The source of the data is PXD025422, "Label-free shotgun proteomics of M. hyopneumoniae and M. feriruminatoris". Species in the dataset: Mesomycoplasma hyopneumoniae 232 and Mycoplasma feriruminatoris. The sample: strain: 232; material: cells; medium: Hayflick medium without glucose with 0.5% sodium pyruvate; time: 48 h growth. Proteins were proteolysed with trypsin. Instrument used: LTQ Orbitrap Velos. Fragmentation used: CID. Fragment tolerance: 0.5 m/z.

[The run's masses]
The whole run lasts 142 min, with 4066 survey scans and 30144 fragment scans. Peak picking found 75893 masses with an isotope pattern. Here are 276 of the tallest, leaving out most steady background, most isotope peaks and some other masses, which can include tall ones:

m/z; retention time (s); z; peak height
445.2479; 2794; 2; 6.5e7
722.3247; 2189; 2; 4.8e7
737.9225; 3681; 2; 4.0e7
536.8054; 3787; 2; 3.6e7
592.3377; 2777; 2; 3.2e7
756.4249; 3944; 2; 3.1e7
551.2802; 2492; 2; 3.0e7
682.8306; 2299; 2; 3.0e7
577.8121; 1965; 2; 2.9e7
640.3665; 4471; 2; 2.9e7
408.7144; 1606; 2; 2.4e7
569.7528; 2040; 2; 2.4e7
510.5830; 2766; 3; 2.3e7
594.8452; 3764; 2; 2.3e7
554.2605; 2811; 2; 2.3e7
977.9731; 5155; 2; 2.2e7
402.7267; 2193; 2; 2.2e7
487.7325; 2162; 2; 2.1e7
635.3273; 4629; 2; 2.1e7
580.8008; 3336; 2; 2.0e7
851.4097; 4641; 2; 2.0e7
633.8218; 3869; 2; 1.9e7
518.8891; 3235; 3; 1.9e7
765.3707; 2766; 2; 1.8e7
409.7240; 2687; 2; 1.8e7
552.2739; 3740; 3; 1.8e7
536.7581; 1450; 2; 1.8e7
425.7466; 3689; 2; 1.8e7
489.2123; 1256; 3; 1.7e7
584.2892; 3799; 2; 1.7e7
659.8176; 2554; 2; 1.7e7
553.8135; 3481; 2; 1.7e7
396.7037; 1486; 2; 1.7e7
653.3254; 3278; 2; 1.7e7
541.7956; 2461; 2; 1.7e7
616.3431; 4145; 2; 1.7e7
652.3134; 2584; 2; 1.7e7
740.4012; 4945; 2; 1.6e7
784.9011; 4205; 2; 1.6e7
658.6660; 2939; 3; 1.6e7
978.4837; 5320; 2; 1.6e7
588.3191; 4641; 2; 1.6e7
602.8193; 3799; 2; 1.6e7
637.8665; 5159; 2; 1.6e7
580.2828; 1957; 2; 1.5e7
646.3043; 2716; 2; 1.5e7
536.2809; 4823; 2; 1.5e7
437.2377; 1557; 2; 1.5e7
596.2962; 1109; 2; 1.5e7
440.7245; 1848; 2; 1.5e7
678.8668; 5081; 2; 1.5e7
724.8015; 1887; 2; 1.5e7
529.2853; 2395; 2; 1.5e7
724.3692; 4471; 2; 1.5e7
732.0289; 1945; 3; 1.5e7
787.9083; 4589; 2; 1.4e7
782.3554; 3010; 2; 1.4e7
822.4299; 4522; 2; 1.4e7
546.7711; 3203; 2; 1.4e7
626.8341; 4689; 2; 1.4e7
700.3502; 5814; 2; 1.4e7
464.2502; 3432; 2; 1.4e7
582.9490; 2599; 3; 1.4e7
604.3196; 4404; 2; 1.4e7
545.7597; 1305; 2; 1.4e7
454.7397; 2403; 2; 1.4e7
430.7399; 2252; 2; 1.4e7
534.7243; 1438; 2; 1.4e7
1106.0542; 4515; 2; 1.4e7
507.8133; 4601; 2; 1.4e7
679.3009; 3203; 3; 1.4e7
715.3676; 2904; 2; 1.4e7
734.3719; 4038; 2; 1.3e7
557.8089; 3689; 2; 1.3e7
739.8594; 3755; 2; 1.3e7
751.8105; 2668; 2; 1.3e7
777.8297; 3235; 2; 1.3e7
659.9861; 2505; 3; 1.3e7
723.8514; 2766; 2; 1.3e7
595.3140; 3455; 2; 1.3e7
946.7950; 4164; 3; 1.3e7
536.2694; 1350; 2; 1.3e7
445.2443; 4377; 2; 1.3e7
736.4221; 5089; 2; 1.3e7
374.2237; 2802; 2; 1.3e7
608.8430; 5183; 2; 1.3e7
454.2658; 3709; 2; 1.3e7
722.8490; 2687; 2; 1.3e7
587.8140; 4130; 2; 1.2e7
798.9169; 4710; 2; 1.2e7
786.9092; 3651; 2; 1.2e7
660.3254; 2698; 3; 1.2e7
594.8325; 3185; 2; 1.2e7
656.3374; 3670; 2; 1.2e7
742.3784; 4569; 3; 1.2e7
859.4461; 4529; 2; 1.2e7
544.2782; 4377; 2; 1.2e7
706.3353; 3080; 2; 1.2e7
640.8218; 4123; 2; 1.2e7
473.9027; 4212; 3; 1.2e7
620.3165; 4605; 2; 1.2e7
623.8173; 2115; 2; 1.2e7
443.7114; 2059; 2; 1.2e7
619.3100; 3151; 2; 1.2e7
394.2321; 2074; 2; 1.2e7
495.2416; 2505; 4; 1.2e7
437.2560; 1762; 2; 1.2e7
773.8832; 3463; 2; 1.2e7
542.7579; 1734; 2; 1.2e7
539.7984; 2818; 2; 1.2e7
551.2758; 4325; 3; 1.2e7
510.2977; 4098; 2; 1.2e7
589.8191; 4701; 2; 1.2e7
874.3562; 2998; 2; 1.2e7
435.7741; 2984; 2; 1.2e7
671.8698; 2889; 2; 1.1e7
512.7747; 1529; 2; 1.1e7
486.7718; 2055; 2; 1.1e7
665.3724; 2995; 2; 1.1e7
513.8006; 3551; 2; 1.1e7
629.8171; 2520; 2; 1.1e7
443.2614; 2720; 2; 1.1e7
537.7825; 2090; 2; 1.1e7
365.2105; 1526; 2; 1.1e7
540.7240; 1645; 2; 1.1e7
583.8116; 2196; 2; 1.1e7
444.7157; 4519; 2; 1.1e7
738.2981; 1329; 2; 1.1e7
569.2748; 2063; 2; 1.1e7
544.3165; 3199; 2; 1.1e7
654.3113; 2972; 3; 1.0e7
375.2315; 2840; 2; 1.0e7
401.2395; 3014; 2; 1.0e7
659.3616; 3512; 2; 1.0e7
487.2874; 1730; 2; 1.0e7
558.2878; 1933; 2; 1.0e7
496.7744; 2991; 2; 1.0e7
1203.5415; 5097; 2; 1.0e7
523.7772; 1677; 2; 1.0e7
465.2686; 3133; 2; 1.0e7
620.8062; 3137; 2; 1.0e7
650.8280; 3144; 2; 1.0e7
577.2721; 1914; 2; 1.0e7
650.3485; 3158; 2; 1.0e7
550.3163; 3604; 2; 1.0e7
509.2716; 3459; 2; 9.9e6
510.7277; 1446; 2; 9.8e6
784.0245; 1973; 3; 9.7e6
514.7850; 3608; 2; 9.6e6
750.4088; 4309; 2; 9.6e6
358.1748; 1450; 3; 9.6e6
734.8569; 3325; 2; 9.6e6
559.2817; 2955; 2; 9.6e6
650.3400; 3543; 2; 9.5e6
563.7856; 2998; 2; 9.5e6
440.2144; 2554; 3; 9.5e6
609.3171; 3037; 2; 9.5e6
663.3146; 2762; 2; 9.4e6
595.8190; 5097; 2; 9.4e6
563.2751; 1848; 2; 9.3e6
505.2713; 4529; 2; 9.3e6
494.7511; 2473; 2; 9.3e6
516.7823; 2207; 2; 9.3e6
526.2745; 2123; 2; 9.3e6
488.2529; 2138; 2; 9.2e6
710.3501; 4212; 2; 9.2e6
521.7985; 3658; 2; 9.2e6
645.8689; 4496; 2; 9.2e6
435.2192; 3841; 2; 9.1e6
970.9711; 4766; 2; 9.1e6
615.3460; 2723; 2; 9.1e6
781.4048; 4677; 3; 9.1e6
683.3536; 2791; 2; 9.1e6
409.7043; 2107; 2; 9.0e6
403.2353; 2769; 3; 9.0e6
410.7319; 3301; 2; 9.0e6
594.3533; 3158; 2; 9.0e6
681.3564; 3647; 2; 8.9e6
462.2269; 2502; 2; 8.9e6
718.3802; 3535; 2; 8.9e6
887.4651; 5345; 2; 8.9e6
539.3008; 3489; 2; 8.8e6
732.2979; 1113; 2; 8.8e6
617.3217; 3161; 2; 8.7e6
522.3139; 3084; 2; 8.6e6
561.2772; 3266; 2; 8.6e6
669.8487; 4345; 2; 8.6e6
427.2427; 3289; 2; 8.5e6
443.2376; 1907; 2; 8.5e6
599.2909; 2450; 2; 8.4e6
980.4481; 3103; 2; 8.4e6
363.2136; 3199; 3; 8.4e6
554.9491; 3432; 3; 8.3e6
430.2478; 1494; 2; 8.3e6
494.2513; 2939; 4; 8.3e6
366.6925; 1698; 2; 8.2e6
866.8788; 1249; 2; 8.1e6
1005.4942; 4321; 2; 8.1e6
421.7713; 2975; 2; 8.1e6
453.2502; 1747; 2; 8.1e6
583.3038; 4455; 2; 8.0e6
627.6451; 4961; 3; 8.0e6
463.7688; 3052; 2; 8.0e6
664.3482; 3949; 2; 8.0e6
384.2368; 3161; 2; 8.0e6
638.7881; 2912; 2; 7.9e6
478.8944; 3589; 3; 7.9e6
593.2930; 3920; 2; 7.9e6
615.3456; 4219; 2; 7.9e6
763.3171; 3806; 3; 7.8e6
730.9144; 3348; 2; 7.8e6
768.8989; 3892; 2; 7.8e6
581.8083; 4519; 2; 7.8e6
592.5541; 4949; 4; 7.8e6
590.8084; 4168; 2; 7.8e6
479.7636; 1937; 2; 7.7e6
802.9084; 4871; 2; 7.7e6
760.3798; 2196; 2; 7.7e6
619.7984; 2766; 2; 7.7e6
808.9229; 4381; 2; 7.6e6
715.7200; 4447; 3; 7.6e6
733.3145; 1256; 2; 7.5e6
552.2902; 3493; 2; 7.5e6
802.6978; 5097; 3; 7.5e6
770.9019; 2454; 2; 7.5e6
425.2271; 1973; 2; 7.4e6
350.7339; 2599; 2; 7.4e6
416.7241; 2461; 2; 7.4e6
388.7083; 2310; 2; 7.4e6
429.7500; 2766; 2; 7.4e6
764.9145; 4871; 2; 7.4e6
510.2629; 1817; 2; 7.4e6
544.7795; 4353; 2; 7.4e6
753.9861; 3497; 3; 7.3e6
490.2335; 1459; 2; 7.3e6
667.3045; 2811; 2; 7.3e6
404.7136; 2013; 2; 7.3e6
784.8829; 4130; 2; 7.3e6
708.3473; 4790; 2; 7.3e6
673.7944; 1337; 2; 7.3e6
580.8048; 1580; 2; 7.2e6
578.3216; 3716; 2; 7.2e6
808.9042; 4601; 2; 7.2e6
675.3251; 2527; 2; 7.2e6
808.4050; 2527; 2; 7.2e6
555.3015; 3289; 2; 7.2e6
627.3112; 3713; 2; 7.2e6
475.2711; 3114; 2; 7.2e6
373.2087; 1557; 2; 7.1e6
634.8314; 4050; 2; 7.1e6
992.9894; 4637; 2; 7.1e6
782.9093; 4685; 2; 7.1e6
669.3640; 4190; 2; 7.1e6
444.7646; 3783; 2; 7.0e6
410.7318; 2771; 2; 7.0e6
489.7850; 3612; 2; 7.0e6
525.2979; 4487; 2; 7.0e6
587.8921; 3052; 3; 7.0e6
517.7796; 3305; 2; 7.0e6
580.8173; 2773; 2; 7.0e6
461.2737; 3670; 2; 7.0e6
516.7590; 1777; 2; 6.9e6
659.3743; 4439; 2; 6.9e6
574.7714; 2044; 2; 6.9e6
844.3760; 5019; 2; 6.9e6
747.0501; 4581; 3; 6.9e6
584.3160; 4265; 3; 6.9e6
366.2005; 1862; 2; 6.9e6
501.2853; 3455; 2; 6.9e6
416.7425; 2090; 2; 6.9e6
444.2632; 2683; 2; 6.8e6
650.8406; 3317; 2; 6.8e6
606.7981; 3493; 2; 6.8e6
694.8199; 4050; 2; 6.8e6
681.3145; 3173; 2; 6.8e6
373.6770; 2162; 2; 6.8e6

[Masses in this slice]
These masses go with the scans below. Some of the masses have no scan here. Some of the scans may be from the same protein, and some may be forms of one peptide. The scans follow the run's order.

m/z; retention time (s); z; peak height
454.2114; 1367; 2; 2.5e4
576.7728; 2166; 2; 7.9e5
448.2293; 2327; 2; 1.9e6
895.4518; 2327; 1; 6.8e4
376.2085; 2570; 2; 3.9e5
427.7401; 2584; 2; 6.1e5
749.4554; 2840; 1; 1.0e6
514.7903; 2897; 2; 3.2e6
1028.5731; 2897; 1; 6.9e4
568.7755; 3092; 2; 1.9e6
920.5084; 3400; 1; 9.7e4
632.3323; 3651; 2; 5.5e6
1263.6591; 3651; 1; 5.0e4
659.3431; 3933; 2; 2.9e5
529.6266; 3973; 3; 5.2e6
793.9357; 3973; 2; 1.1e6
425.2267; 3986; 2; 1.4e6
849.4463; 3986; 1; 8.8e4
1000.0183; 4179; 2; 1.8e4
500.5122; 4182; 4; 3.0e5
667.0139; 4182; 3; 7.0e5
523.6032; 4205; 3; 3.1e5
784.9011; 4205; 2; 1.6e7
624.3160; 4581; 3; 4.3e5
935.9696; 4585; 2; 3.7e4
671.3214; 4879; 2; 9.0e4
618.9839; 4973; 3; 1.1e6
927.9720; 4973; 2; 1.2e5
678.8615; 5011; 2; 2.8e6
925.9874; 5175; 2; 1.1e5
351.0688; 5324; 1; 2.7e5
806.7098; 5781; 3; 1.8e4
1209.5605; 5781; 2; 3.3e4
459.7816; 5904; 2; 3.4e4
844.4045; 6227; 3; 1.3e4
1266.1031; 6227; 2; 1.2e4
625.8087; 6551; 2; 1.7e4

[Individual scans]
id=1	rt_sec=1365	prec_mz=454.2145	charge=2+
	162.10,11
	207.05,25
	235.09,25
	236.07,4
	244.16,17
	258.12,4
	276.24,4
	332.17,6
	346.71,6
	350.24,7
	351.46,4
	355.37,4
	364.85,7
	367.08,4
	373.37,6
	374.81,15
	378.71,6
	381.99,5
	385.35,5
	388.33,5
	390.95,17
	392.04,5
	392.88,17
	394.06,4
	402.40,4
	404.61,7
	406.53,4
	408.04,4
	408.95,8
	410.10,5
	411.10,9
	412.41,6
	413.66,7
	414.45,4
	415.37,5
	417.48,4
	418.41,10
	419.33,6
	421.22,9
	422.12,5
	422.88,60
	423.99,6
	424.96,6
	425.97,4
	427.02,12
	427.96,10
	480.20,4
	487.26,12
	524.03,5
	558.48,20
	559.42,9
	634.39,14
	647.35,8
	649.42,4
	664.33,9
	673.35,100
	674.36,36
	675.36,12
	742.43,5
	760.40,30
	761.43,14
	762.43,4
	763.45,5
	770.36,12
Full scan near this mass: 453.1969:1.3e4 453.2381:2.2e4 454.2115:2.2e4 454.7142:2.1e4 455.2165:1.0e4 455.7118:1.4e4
Candidate: FSDANEPK [0.90]
Protein: Impact N-terminal domain-containing protein (mhp394, Q600R0, Mesomycoplasma hyopneumoniae)
Ions assigned:
m/z 673.35: y6
m/z 674.36: y6 M+1
m/z 760.40: y7
m/z 207.05: a2
m/z 235.09: b2
m/z 558.48: y5
m/z 244.16: y2 or y4++
m/z 487.26: y4
m/z 421.22: b4
m/z 559.42: y5 M+1
m/z 664.33: b6
m/z 647.35: b6-NH3
m/z 350.24: b3
m/z 332.17: b3-H2O
m/z 373.37: y3
m/z 742.43: y7-H2O

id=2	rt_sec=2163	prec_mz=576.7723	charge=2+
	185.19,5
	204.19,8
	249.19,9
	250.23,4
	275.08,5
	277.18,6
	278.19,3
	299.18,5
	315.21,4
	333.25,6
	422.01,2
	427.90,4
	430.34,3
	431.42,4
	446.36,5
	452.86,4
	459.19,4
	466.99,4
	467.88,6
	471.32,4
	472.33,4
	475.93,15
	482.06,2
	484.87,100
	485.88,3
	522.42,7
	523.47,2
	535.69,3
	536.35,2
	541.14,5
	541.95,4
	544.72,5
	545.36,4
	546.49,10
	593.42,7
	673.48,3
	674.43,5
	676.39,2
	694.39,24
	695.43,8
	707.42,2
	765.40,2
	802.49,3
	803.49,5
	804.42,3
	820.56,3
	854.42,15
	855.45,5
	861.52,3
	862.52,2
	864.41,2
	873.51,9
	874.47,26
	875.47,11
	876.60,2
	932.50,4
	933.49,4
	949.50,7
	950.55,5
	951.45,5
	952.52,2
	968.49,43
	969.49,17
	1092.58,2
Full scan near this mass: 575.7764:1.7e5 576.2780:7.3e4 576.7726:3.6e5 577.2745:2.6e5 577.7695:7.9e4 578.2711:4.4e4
Candidate: AINC(cam)TM(ox)LEGK [0.99]
Protein: Small ribosomal subunit protein uS7 (rpsG, Q601W7, Mesomycoplasma hyopneumoniae)
Ions assigned:
m/z 484.87: y8++
m/z 968.49: y8
m/z 694.39: y6
m/z 969.49: y8 M+1
m/z 475.93: y8-H2O++
m/z 854.42: y7
m/z 695.43: y6 M+1
m/z 204.19: y2
m/z 949.50: b8
m/z 593.42: y5
m/z 333.25: y3
m/z 855.45: y7 M+1
m/z 299.18: b3
m/z 803.49: b7-NH3
m/z 185.19: b2
m/z 446.36: y4
m/z 315.21: y3-H2O
m/z 932.50: b8-NH3
m/z 459.19: b4
m/z 802.49: b7-H2O
m/z 820.56: b7
m/z 804.42: b7-NH3 M+1
m/z 707.42: b6
m/z 676.39: y6-H2O

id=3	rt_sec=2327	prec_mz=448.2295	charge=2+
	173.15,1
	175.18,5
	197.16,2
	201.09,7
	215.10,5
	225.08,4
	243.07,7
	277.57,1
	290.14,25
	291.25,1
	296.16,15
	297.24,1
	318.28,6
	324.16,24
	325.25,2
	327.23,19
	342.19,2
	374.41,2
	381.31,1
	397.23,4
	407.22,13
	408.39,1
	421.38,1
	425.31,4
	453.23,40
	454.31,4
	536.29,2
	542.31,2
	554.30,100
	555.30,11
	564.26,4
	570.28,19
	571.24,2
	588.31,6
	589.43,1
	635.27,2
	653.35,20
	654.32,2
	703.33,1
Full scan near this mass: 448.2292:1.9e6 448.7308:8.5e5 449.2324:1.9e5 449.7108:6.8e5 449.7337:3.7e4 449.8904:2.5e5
Candidate: ELVTYDR [0.99]
Protein: NADH oxidase (NOxase) (nox, Q601A3, Mesomycoplasma hyopneumoniae)
Ions assigned:
m/z 554.30: y4
m/z 453.23: y3
m/z 290.14: y2
m/z 324.16: b3-H2O
m/z 653.35: y5
m/z 327.23: y5++
m/z 555.30: y4 M+1
m/z 243.07: b2
m/z 588.31: b5-H2O
m/z 318.28: y5-H2O++
m/z 215.10: a2
m/z 175.18: y1
m/z 454.31: y3 M+1
m/z 425.31: b4-H2O
m/z 225.08: b2-H2O
m/z 342.19: b3
m/z 654.32: y5 M+1
m/z 589.43: b5-H2O M+1

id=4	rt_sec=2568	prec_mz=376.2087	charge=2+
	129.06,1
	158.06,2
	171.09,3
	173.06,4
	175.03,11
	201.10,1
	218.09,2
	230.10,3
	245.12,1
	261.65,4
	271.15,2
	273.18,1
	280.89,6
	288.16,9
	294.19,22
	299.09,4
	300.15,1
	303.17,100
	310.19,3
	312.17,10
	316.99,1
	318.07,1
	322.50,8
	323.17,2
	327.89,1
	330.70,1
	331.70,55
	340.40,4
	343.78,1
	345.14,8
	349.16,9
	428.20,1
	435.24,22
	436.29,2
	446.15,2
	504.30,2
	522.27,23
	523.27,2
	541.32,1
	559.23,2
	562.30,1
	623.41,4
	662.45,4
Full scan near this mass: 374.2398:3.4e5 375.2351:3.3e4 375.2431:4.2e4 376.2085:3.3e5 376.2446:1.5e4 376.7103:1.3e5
Candidate: AGTSFLR [0.99]
Protein: NADH oxidase (NOxase) (nox, Q601A3, Mesomycoplasma hyopneumoniae)
Ions assigned:
m/z 303.17: y5-H2O++
m/z 331.70: y6-H2O++
m/z 522.27: y4
m/z 435.24: y3
m/z 175.03: y1
m/z 312.17: y5++
m/z 288.16: y2
m/z 261.65: y4++
m/z 299.09: b4-H2O
m/z 623.41: y5
m/z 662.45: y6-H2O
m/z 230.10: b3
m/z 559.23: b6-H2O
m/z 523.27: y4 M+1
m/z 271.15: y2-NH3
m/z 436.29: y3 M+1

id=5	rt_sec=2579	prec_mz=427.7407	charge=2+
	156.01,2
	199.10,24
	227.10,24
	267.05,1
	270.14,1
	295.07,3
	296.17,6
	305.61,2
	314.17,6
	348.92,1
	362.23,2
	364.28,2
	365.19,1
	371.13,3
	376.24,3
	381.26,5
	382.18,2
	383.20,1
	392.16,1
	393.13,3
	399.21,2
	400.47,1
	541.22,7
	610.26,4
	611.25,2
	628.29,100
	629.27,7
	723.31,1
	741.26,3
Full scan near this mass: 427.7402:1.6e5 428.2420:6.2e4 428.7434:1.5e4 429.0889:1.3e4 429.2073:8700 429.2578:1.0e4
Candidate: IISIGTNH [0.99]
Protein: NADH oxidase (NOxase) (nox, Q601A3, Mesomycoplasma hyopneumoniae)
Ions assigned:
m/z 628.29: y6
m/z 199.10: a2
m/z 227.10: b2
m/z 541.22: y5
m/z 629.27: y6 M+1
m/z 314.17: b3
m/z 296.17: b3-H2O
m/z 610.26: y6-H2O
m/z 371.13: y3
m/z 741.26: y7
m/z 399.21: a4
m/z 156.01: y1

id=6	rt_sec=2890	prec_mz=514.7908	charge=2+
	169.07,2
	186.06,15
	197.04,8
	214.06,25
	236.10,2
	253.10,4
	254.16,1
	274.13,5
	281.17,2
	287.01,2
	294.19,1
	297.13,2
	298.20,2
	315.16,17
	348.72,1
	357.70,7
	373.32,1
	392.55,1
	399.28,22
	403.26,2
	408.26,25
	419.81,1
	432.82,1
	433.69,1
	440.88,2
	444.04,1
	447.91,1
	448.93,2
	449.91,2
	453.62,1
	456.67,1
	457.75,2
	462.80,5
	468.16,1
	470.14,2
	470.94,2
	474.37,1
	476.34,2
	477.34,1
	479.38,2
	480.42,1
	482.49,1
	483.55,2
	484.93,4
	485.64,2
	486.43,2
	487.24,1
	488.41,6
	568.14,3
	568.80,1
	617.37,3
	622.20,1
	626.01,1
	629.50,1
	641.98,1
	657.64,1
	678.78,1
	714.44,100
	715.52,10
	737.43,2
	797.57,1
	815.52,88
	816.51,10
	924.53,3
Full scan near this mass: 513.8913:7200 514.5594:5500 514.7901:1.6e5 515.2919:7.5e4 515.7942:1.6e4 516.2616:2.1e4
Candidate: NVTPLTEVR [0.99]
Protein: Small ribosomal subunit protein uS7 (rpsG, Q601W7, Mesomycoplasma hyopneumoniae)
Ions assigned:
m/z 714.44: y6
m/z 815.52: y7
m/z 408.26: y7++
m/z 214.06: b2
m/z 399.28: y7-H2O++
m/z 315.16: b3
m/z 186.06: a2
m/z 715.52: y6 M+1
m/z 816.51: y7 M+1
m/z 197.04: b2-NH3
m/z 357.70: y6++
m/z 274.13: y2
m/z 253.10: y4++
m/z 617.37: y5
m/z 737.43: b7-H2O
m/z 298.20: b3-NH3
m/z 297.13: b3-H2O

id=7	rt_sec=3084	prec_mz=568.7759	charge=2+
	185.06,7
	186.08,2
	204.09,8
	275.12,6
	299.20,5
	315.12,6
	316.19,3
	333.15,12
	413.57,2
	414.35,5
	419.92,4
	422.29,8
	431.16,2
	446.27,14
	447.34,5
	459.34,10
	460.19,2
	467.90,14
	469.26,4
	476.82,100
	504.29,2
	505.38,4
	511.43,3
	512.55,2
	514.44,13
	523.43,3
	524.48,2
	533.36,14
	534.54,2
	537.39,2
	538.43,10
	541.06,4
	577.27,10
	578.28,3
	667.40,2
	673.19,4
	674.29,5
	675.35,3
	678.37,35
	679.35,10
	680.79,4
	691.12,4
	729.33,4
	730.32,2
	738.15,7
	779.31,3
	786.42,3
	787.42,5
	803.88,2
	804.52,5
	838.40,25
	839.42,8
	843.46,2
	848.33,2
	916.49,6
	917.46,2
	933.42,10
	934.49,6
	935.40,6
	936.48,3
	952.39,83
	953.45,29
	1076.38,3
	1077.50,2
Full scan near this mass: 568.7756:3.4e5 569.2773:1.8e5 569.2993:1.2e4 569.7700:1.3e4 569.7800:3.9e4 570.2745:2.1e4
Relative to scan 2, the neutral mass is about 15.99 Da lighter. Recurring here: scan 2's b2, b3, b4, y2, y3 and y4. Moved by the same mass: that scan's b8 to 933.42, y5 to 577.27, y6 to 678.37, y7 to 838.40, y8 to 952.39.
Candidate: AINC(cam)TMLEGK [0.99]
Protein: Small ribosomal subunit protein uS7 (rpsG, Q601W7, Mesomycoplasma hyopneumoniae)
Ions assigned:
m/z 476.82: y8++
m/z 952.39: y8
m/z 678.37: y6
m/z 953.45: y8 M+1
m/z 838.40: y7
m/z 446.27: y4
m/z 467.90: y8-H2O++
m/z 533.36: y9++
m/z 333.15: y3
m/z 577.27: y5
m/z 459.34: b4
m/z 679.35: y6 M+1
m/z 933.42: b8
m/z 204.09: y2
m/z 839.42: y7 M+1
m/z 185.06: b2
m/z 935.40: y8-NH3
m/z 315.12: y3-H2O
m/z 674.29: b6-NH3
m/z 299.20: b3
m/z 447.34: y4 M+1
m/z 787.42: b7-NH3
m/z 673.19: b6-H2O
m/z 675.35: b6-NH3 M+1
m/z 936.48: y8-NH3 M+1
m/z 786.42: b7-H2O
m/z 578.28: y5 M+1
m/z 431.16: a4
m/z 460.19: b4 M+1

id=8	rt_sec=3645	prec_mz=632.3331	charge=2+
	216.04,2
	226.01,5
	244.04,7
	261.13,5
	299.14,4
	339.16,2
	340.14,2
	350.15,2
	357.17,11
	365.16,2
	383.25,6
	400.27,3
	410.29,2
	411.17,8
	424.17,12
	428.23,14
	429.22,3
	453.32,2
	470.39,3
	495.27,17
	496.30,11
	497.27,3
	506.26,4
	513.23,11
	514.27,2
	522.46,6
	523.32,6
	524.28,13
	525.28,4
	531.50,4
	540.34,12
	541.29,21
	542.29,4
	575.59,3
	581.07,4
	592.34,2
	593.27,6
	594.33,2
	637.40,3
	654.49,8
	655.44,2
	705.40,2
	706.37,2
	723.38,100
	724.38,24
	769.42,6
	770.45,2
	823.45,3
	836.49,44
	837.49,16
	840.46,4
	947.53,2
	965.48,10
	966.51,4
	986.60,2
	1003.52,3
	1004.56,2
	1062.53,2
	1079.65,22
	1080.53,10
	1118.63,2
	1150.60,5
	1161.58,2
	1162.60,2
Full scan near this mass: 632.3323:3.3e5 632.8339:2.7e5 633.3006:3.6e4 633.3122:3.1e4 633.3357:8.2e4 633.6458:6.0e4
Candidate: LANEIIDAYNK [0.99]
Protein: Small ribosomal subunit protein uS7 (rpsG, Q601W7, Mesomycoplasma hyopneumoniae)
Ions assigned:
m/z 723.38: y6
m/z 836.49: y7
m/z 724.38: y6 M+1
m/z 1079.65: y9
m/z 541.29: b5
m/z 495.27: y4
m/z 837.49: y7 M+1
m/z 428.23: b4
m/z 524.28: b5-NH3
m/z 540.34: y9++
m/z 424.17: y3
m/z 513.23: a5
m/z 965.48: y8
m/z 1080.53: y9 M+1
m/z 411.17: b4-NH3
m/z 654.49: b6
m/z 244.04: y2-NH3
m/z 769.42: b7
m/z 593.27: y5-NH3
m/z 261.13: y2
m/z 1150.60: y10
m/z 966.51: y8 M+1
m/z 299.14: b3
m/z 542.29: b5 M+1
m/z 525.28: b5-NH3 M+1
m/z 840.46: b8
m/z 637.40: b6-NH3
m/z 1003.52: b9
m/z 400.27: a4
m/z 429.22: b4 M+1
m/z 823.45: b8-NH3
m/z 770.45: b7 M+1
m/z 705.40: y6-H2O
m/z 1062.53: y9-NH3
m/z 986.60: b9-NH3
m/z 592.34: y5-H2O
m/z 655.44: b6 M+1
m/z 1004.56: b9 M+1
m/z 594.33: y5-NH3 M+1
m/z 947.53: y8-H2O

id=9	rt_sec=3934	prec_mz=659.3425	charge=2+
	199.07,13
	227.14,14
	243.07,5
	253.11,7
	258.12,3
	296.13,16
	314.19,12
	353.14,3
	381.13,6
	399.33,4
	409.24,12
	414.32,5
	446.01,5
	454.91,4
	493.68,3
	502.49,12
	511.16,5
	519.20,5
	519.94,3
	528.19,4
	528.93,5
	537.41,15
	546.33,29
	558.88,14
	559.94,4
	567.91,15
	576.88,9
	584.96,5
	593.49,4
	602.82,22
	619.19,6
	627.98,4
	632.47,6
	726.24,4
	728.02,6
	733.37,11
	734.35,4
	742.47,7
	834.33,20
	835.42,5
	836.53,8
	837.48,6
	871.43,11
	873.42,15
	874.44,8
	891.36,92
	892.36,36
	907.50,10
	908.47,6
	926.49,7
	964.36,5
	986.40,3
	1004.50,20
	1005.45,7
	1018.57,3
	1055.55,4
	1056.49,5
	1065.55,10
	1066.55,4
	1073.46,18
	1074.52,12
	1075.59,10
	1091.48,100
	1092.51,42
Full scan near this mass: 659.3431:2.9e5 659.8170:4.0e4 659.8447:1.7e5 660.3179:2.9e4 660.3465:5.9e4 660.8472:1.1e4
Relative to scan 5, this peptide measures about 463.20 Da heavier. The peaks in common include that scan's b2 and b3. Moved by the same mass: scan 5's y1 to 619.19 (y6 here), y3 to 834.33 (y8 here), y5 to 1004.50 (y10 here), y6 to 1091.48 (y11 here).
Candidate: IISIGTNHAGTSF [0.99]
Protein: NADH oxidase (NOxase) (nox, Q601A3, Mesomycoplasma hyopneumoniae)
Ions assigned:
m/z 1091.48: y11
m/z 891.36: y9
m/z 1092.51: y11 M+1
m/z 892.36: y9 M+1
m/z 546.33: y11++
m/z 602.82: y12++
m/z 1004.50: y10
m/z 834.33: y8
m/z 1073.46: y11-H2O
m/z 296.13: b3-H2O
m/z 537.41: y11-H2O++
m/z 873.42: y9-H2O
m/z 227.14: b2
m/z 199.07: a2
m/z 1074.52: y11-H2O M+1
m/z 409.24: b4-H2O
m/z 314.19: b3
m/z 733.37: y7
m/z 1065.55: b11
m/z 907.50: b9
m/z 576.88: b12++
m/z 836.53: b8
m/z 253.11: y2
m/z 1005.45: y10 M+1
m/z 908.47: b9 M+1
m/z 619.19: y6
m/z 835.42: y8 M+1
m/z 964.36: b10
m/z 734.35: y7 M+1
m/z 1066.55: b11 M+1
m/z 399.33: a4
m/z 986.40: y10-H2O

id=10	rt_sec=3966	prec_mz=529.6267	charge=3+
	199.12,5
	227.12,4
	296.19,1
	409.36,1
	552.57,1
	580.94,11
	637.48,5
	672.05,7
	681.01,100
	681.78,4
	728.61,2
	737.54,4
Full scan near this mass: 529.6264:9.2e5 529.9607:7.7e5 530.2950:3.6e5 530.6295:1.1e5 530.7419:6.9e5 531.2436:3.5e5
Relative to scan 9, this peptide measures about 269.19 Da heavier. The peaks in common include scan 9's b2. Moved by the same mass, divided by the ion's charge: that scan's y11++ to 681.01 (y13++ here), y12++ to 737.54 (y14++ here).
Candidate: IISIGTNHAGTSFLR [0.90]
Protein: NADH oxidase (NOxase) (nox, Q601A3, Mesomycoplasma hyopneumoniae)
Ions assigned:
m/z 681.01: y13++
m/z 580.94: y11++
m/z 672.05: y13-H2O++
m/z 637.48: y12++
m/z 199.12: a2
m/z 737.54: y14++
m/z 227.12: b2

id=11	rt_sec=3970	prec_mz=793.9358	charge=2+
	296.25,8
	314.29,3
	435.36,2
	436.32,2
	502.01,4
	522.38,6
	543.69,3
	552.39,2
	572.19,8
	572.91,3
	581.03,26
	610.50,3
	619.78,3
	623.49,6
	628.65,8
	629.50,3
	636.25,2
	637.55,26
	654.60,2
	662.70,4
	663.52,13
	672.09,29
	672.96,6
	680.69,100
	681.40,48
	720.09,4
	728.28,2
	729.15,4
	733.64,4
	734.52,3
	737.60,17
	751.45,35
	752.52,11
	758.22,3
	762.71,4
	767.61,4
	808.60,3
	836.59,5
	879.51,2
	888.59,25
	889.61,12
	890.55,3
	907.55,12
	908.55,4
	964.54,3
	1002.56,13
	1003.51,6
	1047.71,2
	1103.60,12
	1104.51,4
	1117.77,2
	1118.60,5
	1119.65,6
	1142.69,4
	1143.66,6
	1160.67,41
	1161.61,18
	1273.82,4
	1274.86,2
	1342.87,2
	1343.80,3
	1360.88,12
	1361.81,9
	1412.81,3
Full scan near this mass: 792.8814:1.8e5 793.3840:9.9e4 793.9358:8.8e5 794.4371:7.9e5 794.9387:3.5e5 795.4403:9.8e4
The same neutral mass as scan 10, at another charge and at about the same time. The peaks in common include scan 10's y11++, y12++ and y14++.
Candidate: IISIGTNHAGTSFLR [0.99]
Protein: NADH oxidase (NOxase) (nox, Q601A3, Mesomycoplasma hyopneumoniae)
Ions assigned:
m/z 680.69: y13++ or y6
m/z 1160.67: y11
m/z 751.45: y7
m/z 672.09: y13-H2O++
m/z 581.03: y11++
m/z 637.55: y12++
m/z 888.59: y8
m/z 1161.61: y11 M+1
m/z 737.60: y14++
m/z 663.52: y6-NH3
m/z 1002.56: y9
m/z 1103.60: y10
m/z 907.55: b9
m/z 1360.88: y13
m/z 752.52: y7 M+1
m/z 1361.81: y13 M+1
m/z 296.25: b3-H2O
m/z 623.49: y5
m/z 1003.51: y9 M+1
m/z 522.38: y4
m/z 1143.66: y11-NH3
m/z 836.59: b8
m/z 1104.51: y10 M+1
m/z 908.55: b9 M+1
m/z 1142.69: y11-H2O
m/z 1273.82: y12
m/z 502.01: y9++
m/z 314.29: b3
m/z 1343.80: y13-NH3
m/z 1412.81: b14
m/z 964.54: b10
m/z 808.60: a8
m/z 1274.86: y12 M+1
m/z 552.39: y10++
m/z 1047.71: b11-H2O
m/z 435.36: y3

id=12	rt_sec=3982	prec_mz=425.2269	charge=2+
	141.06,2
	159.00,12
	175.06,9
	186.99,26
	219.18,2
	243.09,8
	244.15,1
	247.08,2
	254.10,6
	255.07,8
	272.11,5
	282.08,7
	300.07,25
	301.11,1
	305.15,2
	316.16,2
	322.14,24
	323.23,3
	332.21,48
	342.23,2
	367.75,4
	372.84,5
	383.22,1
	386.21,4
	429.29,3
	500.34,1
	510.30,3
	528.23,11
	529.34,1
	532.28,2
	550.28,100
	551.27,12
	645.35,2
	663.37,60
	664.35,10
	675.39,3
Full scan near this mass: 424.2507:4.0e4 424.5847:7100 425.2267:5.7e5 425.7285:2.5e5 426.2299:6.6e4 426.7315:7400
Candidate: DALEVFR [0.99]
Protein: Small ribosomal subunit protein uS7 (rpsG, Q601W7, Mesomycoplasma hyopneumoniae)
Ions assigned:
m/z 550.28: y4
m/z 663.37: y5
m/z 332.21: y5++
m/z 186.99: b2
m/z 300.07: b3
m/z 322.14: y2
m/z 159.00: a2
m/z 551.27: y4 M+1
m/z 528.23: b5
m/z 664.35: y5 M+1
m/z 175.06: y1
m/z 282.08: b3-H2O
m/z 272.11: a3
m/z 367.75: y6++
m/z 510.30: b5-H2O
m/z 675.39: b6
m/z 429.29: b4
m/z 529.34: b5 M+1

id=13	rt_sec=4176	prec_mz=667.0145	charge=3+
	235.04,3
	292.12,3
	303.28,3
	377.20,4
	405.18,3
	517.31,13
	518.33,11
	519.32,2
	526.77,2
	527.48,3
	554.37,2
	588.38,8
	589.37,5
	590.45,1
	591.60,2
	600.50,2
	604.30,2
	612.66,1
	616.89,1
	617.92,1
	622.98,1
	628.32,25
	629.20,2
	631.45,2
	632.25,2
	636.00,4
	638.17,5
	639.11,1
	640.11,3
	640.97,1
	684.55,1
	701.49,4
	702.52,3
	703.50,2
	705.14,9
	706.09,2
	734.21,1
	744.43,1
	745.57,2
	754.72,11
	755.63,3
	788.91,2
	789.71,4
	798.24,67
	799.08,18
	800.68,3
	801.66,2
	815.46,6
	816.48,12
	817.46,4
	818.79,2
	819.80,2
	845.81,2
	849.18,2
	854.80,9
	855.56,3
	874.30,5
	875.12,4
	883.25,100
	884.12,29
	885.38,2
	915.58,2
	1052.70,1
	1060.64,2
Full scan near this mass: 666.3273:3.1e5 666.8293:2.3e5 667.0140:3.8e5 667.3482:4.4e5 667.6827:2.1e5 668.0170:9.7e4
Candidate: SM(ox)GISVNLEHDVIGIDRK [0.99]
Protein: NADH oxidase (NOxase) (nox, Q601A3, Mesomycoplasma hyopneumoniae)
Ions assigned:
m/z 883.25: y16++
m/z 798.24: y14++
m/z 754.72: y13++
m/z 705.14: y12++
m/z 854.80: y15++
m/z 588.38: y5
m/z 377.20: a4
m/z 701.49: y6
m/z 235.04: b2
m/z 303.28: y2
m/z 292.12: b3
m/z 405.18: b4
m/z 788.91: y14-H2O++

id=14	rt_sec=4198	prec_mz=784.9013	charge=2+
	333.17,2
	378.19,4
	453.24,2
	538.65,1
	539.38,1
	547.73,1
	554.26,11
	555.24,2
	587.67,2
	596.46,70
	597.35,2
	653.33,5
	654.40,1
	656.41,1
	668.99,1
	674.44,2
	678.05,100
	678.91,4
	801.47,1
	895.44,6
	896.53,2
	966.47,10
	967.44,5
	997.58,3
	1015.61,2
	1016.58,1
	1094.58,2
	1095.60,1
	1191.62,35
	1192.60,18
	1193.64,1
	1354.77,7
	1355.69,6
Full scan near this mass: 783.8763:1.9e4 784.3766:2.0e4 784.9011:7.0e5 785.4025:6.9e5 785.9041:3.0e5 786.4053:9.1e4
Relative to scan 3, this peptide measures about 673.34 Da heavier. Recurring here: that scan's y3, y4 and y5. Shifted by that mass: scan 3's b3 to 1015.61 (b9 here).
Candidate: TIYPQAELVTYDR [0.99]
Protein: NADH oxidase (NOxase) (nox, Q601A3, Mesomycoplasma hyopneumoniae)
Ions assigned:
m/z 678.05: y11++
m/z 596.46: y10++
m/z 1191.62: y10
m/z 1192.60: y10 M+1
m/z 554.26: y4
m/z 966.47: y8
m/z 1354.77: y11
m/z 895.44: y7
m/z 1355.69: y11 M+1
m/z 653.33: y5
m/z 967.44: y8 M+1
m/z 378.19: b3
m/z 997.58: b9-H2O
m/z 1094.58: y9
m/z 896.53: y7 M+1
m/z 1015.61: b9
m/z 453.24: y3
m/z 674.44: b6
m/z 555.24: y4 M+1
m/z 1095.60: y9 M+1
m/z 1016.58: b9 M+1
m/z 654.40: y5 M+1

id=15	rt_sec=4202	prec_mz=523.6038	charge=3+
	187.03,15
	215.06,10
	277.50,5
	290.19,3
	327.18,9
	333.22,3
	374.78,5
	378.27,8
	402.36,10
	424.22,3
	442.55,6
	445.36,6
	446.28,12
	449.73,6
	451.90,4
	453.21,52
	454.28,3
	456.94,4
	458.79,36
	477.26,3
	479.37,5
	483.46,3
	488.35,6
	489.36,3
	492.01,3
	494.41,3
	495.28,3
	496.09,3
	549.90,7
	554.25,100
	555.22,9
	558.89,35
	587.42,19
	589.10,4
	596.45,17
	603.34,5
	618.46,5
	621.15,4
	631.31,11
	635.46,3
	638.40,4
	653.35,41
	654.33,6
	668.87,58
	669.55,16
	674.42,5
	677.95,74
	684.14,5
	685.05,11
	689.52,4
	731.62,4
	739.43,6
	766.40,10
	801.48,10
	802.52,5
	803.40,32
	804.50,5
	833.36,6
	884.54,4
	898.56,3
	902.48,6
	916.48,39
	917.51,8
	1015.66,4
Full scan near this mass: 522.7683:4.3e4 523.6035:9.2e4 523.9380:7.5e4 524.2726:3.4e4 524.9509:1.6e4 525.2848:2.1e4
Same neutral mass as scan 14, in a different charge state and at about the same time. The peaks in common include that scan's b3, b6, b9, y3, y4, y5, y10++ and y11++.
Candidate: TIYPQAELVTYDR [0.99]
Protein: NADH oxidase (NOxase) (nox, Q601A3, Mesomycoplasma hyopneumoniae)
Ions assigned:
m/z 554.25: y4
m/z 677.95: y11++
m/z 668.87: y11-H2O++
m/z 453.21: y3
m/z 653.35: y5
m/z 916.48: b8
m/z 458.79: b8++
m/z 558.89: b10++
m/z 803.40: b7
m/z 587.42: y10-H2O++
m/z 596.45: y10++
m/z 631.31: b11-H2O++
m/z 402.36: b7++
m/z 215.06: b2
m/z 766.40: y6
m/z 555.22: y4 M+1
m/z 327.18: y5++
m/z 917.51: b8 M+1
m/z 378.27: b3
m/z 654.33: y5 M+1
m/z 804.50: b7 M+1
m/z 674.42: b6
m/z 603.34: b5
m/z 1015.66: b9
m/z 454.28: y3 M+1
m/z 290.19: y2

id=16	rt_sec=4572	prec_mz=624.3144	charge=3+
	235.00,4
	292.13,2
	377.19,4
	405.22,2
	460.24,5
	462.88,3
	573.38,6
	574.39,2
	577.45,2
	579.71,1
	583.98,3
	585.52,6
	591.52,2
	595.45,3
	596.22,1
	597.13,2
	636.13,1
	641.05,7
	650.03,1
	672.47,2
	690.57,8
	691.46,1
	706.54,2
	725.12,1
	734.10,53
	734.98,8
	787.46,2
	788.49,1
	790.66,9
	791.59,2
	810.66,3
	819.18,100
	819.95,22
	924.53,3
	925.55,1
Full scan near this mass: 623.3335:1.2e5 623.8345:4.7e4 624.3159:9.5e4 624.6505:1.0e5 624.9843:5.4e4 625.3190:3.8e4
Relative to scan 13, this peptide measures about 128.10 Da lighter. Recurring here: that scan's b2, b3 and b4. Shifted by that mass, divided by the ion's charge: that scan's y5 to 460.24 (y4 here), y6 to 573.38 (y5 here), y13++ to 690.57 (y12++ here), y14++ to 734.10 (y13++ here), y15++ to 790.66 (y14++ here).
Candidate: SM(ox)GISVNLEHDVIGIDR [0.99]
Protein: NADH oxidase (NOxase) (nox, Q601A3, Mesomycoplasma hyopneumoniae)
Ions assigned:
m/z 819.18: y15++
m/z 734.10: y13++
m/z 790.66: y14++
m/z 690.57: y12++
m/z 573.38: y5
m/z 460.24: y4
m/z 377.19: a4
m/z 235.00: b2
m/z 595.45: y16+++
m/z 583.98: y10++
m/z 924.53: y8
m/z 462.88: y8++
m/z 574.39: y5 M+1
m/z 292.13: b3
m/z 787.46: y7
m/z 672.47: y6
m/z 405.22: b4
m/z 788.49: y7 M+1
m/z 925.55: y8 M+1

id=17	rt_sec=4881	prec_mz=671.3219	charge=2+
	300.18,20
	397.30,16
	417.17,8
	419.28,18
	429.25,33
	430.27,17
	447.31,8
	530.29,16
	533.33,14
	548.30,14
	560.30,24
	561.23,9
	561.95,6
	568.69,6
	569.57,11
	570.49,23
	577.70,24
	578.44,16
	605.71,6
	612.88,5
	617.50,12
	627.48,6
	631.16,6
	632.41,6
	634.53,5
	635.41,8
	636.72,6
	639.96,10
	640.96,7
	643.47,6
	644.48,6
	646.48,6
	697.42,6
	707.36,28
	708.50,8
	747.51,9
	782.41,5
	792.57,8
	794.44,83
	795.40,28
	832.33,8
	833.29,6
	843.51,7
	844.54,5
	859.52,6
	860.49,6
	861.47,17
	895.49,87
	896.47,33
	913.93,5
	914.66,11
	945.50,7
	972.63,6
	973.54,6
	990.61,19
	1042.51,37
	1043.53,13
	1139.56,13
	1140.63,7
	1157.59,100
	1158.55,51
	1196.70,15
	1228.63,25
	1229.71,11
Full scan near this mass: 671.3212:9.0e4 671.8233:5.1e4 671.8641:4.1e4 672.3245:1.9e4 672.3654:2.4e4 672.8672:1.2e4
Candidate: IADFTSFYSYK [0.99]
Protein: Impact N-terminal domain-containing protein (mhp394, Q600R0, Mesomycoplasma hyopneumoniae)
Ions assigned:
m/z 1157.59: y9
m/z 895.49: y7
m/z 794.44: y6
m/z 1158.55: y9 M+1
m/z 1042.51: y8
m/z 429.25: b4-H2O
m/z 896.47: y7 M+1
m/z 795.40: y6 M+1
m/z 707.36: y5
m/z 1228.63: y10
m/z 560.30: y4
m/z 570.49: y9-H2O++
m/z 300.18: b3
m/z 419.28: a4
m/z 530.29: b5-H2O
m/z 397.30: y3
m/z 548.30: b5
m/z 1043.53: y8 M+1
m/z 1139.56: y9-H2O
m/z 1229.71: y10 M+1
m/z 561.23: y4 M+1
m/z 708.50: y5 M+1
m/z 635.41: b6
m/z 447.31: b4
m/z 945.50: b8
m/z 782.41: b7

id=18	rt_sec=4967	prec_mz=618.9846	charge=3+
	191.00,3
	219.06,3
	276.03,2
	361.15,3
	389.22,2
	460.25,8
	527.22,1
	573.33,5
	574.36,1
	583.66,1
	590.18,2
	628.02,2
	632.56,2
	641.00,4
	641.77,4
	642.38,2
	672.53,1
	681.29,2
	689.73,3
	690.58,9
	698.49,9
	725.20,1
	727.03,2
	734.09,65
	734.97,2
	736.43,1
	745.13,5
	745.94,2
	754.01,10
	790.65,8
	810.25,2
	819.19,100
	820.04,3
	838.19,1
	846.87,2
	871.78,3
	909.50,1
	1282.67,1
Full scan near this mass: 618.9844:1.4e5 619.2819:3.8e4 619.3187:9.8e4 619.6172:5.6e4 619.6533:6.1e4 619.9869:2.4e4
Relative to scan 16, this peptide measures about 15.99 Da lighter. Shared peaks include scan 16's y4, y5, y12++, y13++, y14++ and y15++. Moved by the same mass: that scan's b2 to 219.06, b3 to 276.03, b4 to 389.22.
Candidate: SMGISVNLEHDVIGIDR [0.99]
Protein: NADH oxidase (NOxase) (nox, Q601A3, Mesomycoplasma hyopneumoniae)
Ions assigned:
m/z 819.19: y15++
m/z 734.09: y13++
m/z 690.58: y12++
m/z 698.49: b13++
m/z 790.65: y14++
m/z 460.25: y4
m/z 573.33: y5
m/z 641.00: y11++
m/z 361.15: a4
m/z 219.06: b2
m/z 191.00: a2
m/z 276.03: b3
m/z 389.22: b4
m/z 1282.67: b12
m/z 574.36: y5 M+1

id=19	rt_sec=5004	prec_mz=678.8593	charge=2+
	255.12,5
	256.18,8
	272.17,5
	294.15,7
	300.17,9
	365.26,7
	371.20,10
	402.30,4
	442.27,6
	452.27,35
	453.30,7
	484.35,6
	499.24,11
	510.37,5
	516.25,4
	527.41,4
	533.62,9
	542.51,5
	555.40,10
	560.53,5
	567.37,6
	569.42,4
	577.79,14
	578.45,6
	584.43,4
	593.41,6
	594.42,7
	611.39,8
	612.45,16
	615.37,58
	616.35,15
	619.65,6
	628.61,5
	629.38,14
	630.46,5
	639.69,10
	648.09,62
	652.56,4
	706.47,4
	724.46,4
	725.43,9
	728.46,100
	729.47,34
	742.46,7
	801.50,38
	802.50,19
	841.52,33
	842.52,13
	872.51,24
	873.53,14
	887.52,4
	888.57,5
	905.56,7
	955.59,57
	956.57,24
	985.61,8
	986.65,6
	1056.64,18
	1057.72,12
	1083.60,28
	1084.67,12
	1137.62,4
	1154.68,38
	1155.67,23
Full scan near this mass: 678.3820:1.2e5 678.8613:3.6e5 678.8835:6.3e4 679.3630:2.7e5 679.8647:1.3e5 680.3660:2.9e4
Candidate: TTAQNILYSAFK [0.99]
Protein: Small ribosomal subunit protein uS7 (rpsG, Q601W7, Mesomycoplasma hyopneumoniae)
Ions assigned:
m/z 728.46: y6
m/z 615.37: y5
m/z 955.59: y8
m/z 1154.68: y10
m/z 452.27: y4
m/z 729.47: y6 M+1
m/z 841.52: y7
m/z 1083.60: y9
m/z 956.57: y8 M+1
m/z 1155.67: y10 M+1
m/z 616.35: y5 M+1
m/z 629.38: b6
m/z 577.79: y10++
m/z 842.52: y7 M+1
m/z 1084.67: y9 M+1
m/z 499.24: b5-NH3
m/z 725.43: b7-NH3
m/z 611.39: b6-H2O
m/z 256.18: b3-H2O
m/z 742.46: b7
m/z 905.56: b8
m/z 294.15: y2
m/z 365.26: y3
m/z 453.30: y4 M+1
m/z 542.51: y9++
m/z 630.46: b6 M+1
m/z 888.57: b8-NH3
m/z 724.46: b7-H2O
m/z 1137.62: y10-NH3
m/z 402.30: b4
m/z 887.52: b8-H2O
m/z 516.25: b5

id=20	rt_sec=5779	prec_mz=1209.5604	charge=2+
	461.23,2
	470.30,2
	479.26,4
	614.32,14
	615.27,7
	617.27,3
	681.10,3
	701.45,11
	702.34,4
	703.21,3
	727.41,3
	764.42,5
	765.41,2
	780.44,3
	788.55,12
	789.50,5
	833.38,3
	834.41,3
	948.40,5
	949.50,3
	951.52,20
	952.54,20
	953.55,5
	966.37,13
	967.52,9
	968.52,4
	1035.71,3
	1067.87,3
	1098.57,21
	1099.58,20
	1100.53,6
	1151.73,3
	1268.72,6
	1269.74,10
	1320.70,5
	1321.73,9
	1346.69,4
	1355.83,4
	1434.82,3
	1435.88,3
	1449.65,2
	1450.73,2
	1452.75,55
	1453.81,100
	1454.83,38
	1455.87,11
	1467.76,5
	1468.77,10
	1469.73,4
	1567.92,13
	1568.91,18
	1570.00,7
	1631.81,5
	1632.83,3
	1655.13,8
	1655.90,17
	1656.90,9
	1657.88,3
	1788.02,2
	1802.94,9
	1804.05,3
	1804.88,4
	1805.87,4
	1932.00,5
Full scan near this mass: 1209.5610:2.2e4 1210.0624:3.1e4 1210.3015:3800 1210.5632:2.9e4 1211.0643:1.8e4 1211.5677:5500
Candidate: WVSDEFSDPSGLFYSSPEQLK [0.99]
Protein: NADH oxidase (NOxase) (nox, Q601A3, Mesomycoplasma hyopneumoniae)
Ions assigned:
m/z 1452.75: y13
m/z 1098.57: y9
m/z 951.52: y8
m/z 614.32: y5
m/z 966.37: b8
m/z 1567.92: y14
m/z 788.55: y7
m/z 701.45: y6
m/z 967.52: b8 M+1
m/z 1655.13: y15
m/z 1268.72: y11
m/z 1320.70: b12
m/z 764.42: b6
m/z 789.50: y7 M+1
m/z 948.40: b8-H2O
m/z 1467.76: b13
m/z 702.34: y6 M+1
m/z 1355.83: y12
m/z 1804.88: b16
m/z 1805.87: b16 M+1
m/z 1434.82: y13-H2O
m/z 949.50: b8-H2O M+1
m/z 617.27: b5
m/z 833.38: b7-H2O
m/z 470.30: b4-H2O
m/z 1449.65: b13-H2O
m/z 1450.73: b13-H2O M+1
m/z 765.41: b6 M+1

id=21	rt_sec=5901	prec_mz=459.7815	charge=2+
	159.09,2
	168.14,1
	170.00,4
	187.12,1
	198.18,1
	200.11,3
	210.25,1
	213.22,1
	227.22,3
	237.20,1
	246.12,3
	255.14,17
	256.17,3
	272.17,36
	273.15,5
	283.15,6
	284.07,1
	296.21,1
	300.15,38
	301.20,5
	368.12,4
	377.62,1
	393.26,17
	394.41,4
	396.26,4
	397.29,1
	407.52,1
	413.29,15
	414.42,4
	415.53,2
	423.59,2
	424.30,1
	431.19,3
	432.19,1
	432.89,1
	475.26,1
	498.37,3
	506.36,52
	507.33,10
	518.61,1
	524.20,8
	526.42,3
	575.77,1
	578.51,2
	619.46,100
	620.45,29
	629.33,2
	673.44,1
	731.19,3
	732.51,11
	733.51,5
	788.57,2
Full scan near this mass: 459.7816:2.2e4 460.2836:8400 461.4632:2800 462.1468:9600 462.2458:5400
Candidate: WLILFAR [0.99]
Protein: Small ribosomal subunit protein uS7 (rpsG, Q601W7, Mesomycoplasma hyopneumoniae)
Ions assigned:
m/z 619.46: y5
m/z 506.36: y4
m/z 300.15: b2
m/z 272.17: a2
m/z 620.45: y5 M+1
m/z 393.26: y3
m/z 413.29: b3
m/z 732.51: y6
m/z 507.33: y4 M+1
m/z 283.15: b2-NH3
m/z 733.51: y6 M+1
m/z 394.41: y3 M+1
m/z 396.26: b3-NH3
m/z 414.42: b3 M+1
m/z 526.42: b4
m/z 246.12: y2
m/z 498.37: a4
m/z 397.29: b3-NH3 M+1

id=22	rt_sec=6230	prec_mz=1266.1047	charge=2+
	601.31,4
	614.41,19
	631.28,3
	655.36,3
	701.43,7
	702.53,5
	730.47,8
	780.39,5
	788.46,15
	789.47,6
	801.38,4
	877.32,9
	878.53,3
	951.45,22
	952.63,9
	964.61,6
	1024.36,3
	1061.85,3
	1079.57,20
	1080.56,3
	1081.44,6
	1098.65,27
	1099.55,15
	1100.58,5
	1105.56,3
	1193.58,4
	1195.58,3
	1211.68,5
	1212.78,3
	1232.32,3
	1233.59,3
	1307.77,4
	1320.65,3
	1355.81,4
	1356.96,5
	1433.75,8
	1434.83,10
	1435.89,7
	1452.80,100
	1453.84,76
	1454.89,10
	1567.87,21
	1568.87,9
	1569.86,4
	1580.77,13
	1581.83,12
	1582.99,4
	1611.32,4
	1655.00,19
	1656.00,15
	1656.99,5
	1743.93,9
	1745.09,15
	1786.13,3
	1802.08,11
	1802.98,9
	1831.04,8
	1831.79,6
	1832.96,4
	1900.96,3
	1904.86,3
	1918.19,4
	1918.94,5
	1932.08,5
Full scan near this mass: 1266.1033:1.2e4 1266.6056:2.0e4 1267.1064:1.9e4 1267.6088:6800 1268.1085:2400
Compared with scan 20, the neutral mass is about 113.09 Da heavier. Recurring here: that scan's y6, y7, y8, y9, y12, y13, y14 and y15. Shifted by that mass: scan 20's b5 to 730.47 (b6 here), b6 to 877.32 (b7 here), b8 to 1079.57 (b9 here), b12 to 1433.75 (b13 here), b13 to 1580.77 (b14 here).
Candidate: LWVSDEFSDPSGLFYSSPEQLK [0.99]
Protein: NADH oxidase (NOxase) (nox, Q601A3, Mesomycoplasma hyopneumoniae)
Ions assigned:
m/z 1452.80: y13
m/z 1453.84: y13 M+1
m/z 1098.65: y9
m/z 951.45: y8
m/z 1567.87: y14
m/z 1079.57: b9
m/z 1655.00: y15
m/z 614.41: y5
m/z 788.46: y7
m/z 1656.00: y15 M+1
m/z 1099.55: y9 M+1
m/z 1580.77: b14
m/z 1581.83: b14 M+1
m/z 1802.08: y16
m/z 1434.83: y13-H2O
m/z 952.63: y8 M+1
m/z 1802.98: y16 M+1
m/z 877.32: b7
m/z 1568.87: y14 M+1
m/z 1743.93: b15
m/z 1433.75: b13
m/z 1831.04: b16
m/z 730.47: b6
m/z 701.43: y6
m/z 789.47: y7 M+1
m/z 964.61: b8
m/z 1211.68: y10
m/z 601.31: b5
m/z 1355.81: y12
m/z 1900.96: b17-NH3
m/z 1212.78: y10 M+1
m/z 1320.65: b12

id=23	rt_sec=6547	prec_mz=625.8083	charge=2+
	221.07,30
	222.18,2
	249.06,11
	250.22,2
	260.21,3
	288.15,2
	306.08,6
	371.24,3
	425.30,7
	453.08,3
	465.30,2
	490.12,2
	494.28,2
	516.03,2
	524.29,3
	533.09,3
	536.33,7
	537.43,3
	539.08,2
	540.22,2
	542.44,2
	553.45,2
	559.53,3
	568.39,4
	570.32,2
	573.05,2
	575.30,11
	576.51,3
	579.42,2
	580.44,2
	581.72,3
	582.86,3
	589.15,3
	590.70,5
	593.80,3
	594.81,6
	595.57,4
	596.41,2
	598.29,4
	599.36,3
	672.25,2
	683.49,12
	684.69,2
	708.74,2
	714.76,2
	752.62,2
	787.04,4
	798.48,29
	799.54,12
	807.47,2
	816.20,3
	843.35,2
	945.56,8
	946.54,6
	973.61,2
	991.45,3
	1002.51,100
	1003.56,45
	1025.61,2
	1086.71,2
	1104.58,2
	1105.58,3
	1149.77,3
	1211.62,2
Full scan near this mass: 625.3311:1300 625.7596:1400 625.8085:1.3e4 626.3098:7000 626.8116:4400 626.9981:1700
Candidate: TFGFDFFEIK [0.99]
Protein: Impact N-terminal domain-containing protein (mhp394, Q600R0, Mesomycoplasma hyopneumoniae)
Ions assigned:
m/z 1002.51: y8
m/z 1003.56: y8 M+1
m/z 221.07: a2
m/z 798.48: y6
m/z 799.54: y6 M+1
m/z 683.49: y5
m/z 249.06: b2
m/z 575.30: y9++
m/z 945.56: y7
m/z 425.30: a4
m/z 536.33: y4
m/z 946.54: y7 M+1
m/z 306.08: b3
m/z 568.39: b5
m/z 453.08: b4
m/z 260.21: y2
m/z 1149.77: y9
m/z 371.24: y3-H2O
m/z 991.45: b8
m/z 684.69: y5 M+1
m/z 540.22: a5
m/z 1104.58: b9

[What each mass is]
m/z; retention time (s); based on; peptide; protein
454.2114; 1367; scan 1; FSDANEPK; mhp394
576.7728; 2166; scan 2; AINC(cam)TM(ox)LEGK; rpsG
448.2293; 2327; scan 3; ELVTYDR; nox
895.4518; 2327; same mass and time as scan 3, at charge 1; ELVTYDR; nox
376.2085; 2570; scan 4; AGTSFLR; nox
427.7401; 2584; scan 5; IISIGTNH; nox
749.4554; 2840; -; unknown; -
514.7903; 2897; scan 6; NVTPLTEVR; rpsG
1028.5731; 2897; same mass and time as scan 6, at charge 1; NVTPLTEVR; rpsG
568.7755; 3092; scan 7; AINC(cam)TMLEGK; rpsG
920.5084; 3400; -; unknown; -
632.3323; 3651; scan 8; LANEIIDAYNK; rpsG
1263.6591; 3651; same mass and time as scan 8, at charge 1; LANEIIDAYNK; rpsG
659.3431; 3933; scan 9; IISIGTNHAGTSF; nox
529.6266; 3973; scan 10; IISIGTNHAGTSFLR; nox
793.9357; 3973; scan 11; IISIGTNHAGTSFLR; nox
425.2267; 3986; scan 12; DALEVFR; rpsG
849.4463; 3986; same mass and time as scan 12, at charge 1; DALEVFR; rpsG
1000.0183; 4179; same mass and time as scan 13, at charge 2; SM(ox)GISVNLEHDVIGIDRK; nox
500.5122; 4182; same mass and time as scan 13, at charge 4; SM(ox)GISVNLEHDVIGIDRK; nox
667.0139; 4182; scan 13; SM(ox)GISVNLEHDVIGIDRK; nox
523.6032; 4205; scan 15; TIYPQAELVTYDR; nox
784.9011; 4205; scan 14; TIYPQAELVTYDR; nox
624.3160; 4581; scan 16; SM(ox)GISVNLEHDVIGIDR; nox
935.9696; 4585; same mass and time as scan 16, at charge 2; SM(ox)GISVNLEHDVIGIDR; nox
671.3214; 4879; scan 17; IADFTSFYSYK; mhp394
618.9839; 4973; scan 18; SMGISVNLEHDVIGIDR; nox
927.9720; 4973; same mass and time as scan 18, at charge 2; SMGISVNLEHDVIGIDR; nox
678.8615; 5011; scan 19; TTAQNILYSAFK; rpsG
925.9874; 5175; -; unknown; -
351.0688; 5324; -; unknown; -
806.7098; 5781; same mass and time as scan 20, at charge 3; WVSDEFSDPSGLFYSSPEQLK; nox
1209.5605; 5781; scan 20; WVSDEFSDPSGLFYSSPEQLK; nox
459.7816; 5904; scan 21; WLILFAR; rpsG
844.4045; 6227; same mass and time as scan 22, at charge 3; LWVSDEFSDPSGLFYSSPEQLK; nox
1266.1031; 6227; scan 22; LWVSDEFSDPSGLFYSSPEQLK; nox
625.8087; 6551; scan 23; TFGFDFFEIK; mhp394

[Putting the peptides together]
- Scans 1, 17 and 23: 3 peptides of Impact N-terminal domain-containing protein (mhp394, Q600R0, Mesomycoplasma hyopneumoniae). These scans cover residues 63-70, 124-134 and 178-187 of its 188 residues.
- Scans 2, 6, 7, 8, 12, 19 and 21: 6 peptides of Small ribosomal subunit protein uS7 (rpsG, Q601W7, Mesomycoplasma hyopneumoniae). These scans cover residues 26-35, 37-48, 57-63, 68-76, 103-109 and 120-130 of its 156 residues.
- Scans 3, 4, 5, 9, 10, 11, 13, 14, 15, 16, 18, 20 and 22: 10 peptides of NADH oxidase (NOxase) (nox, Q601A3, Mesomycoplasma hyopneumoniae). These scans cover residues 3-17, 21-33 and 46-85 of its 460 residues.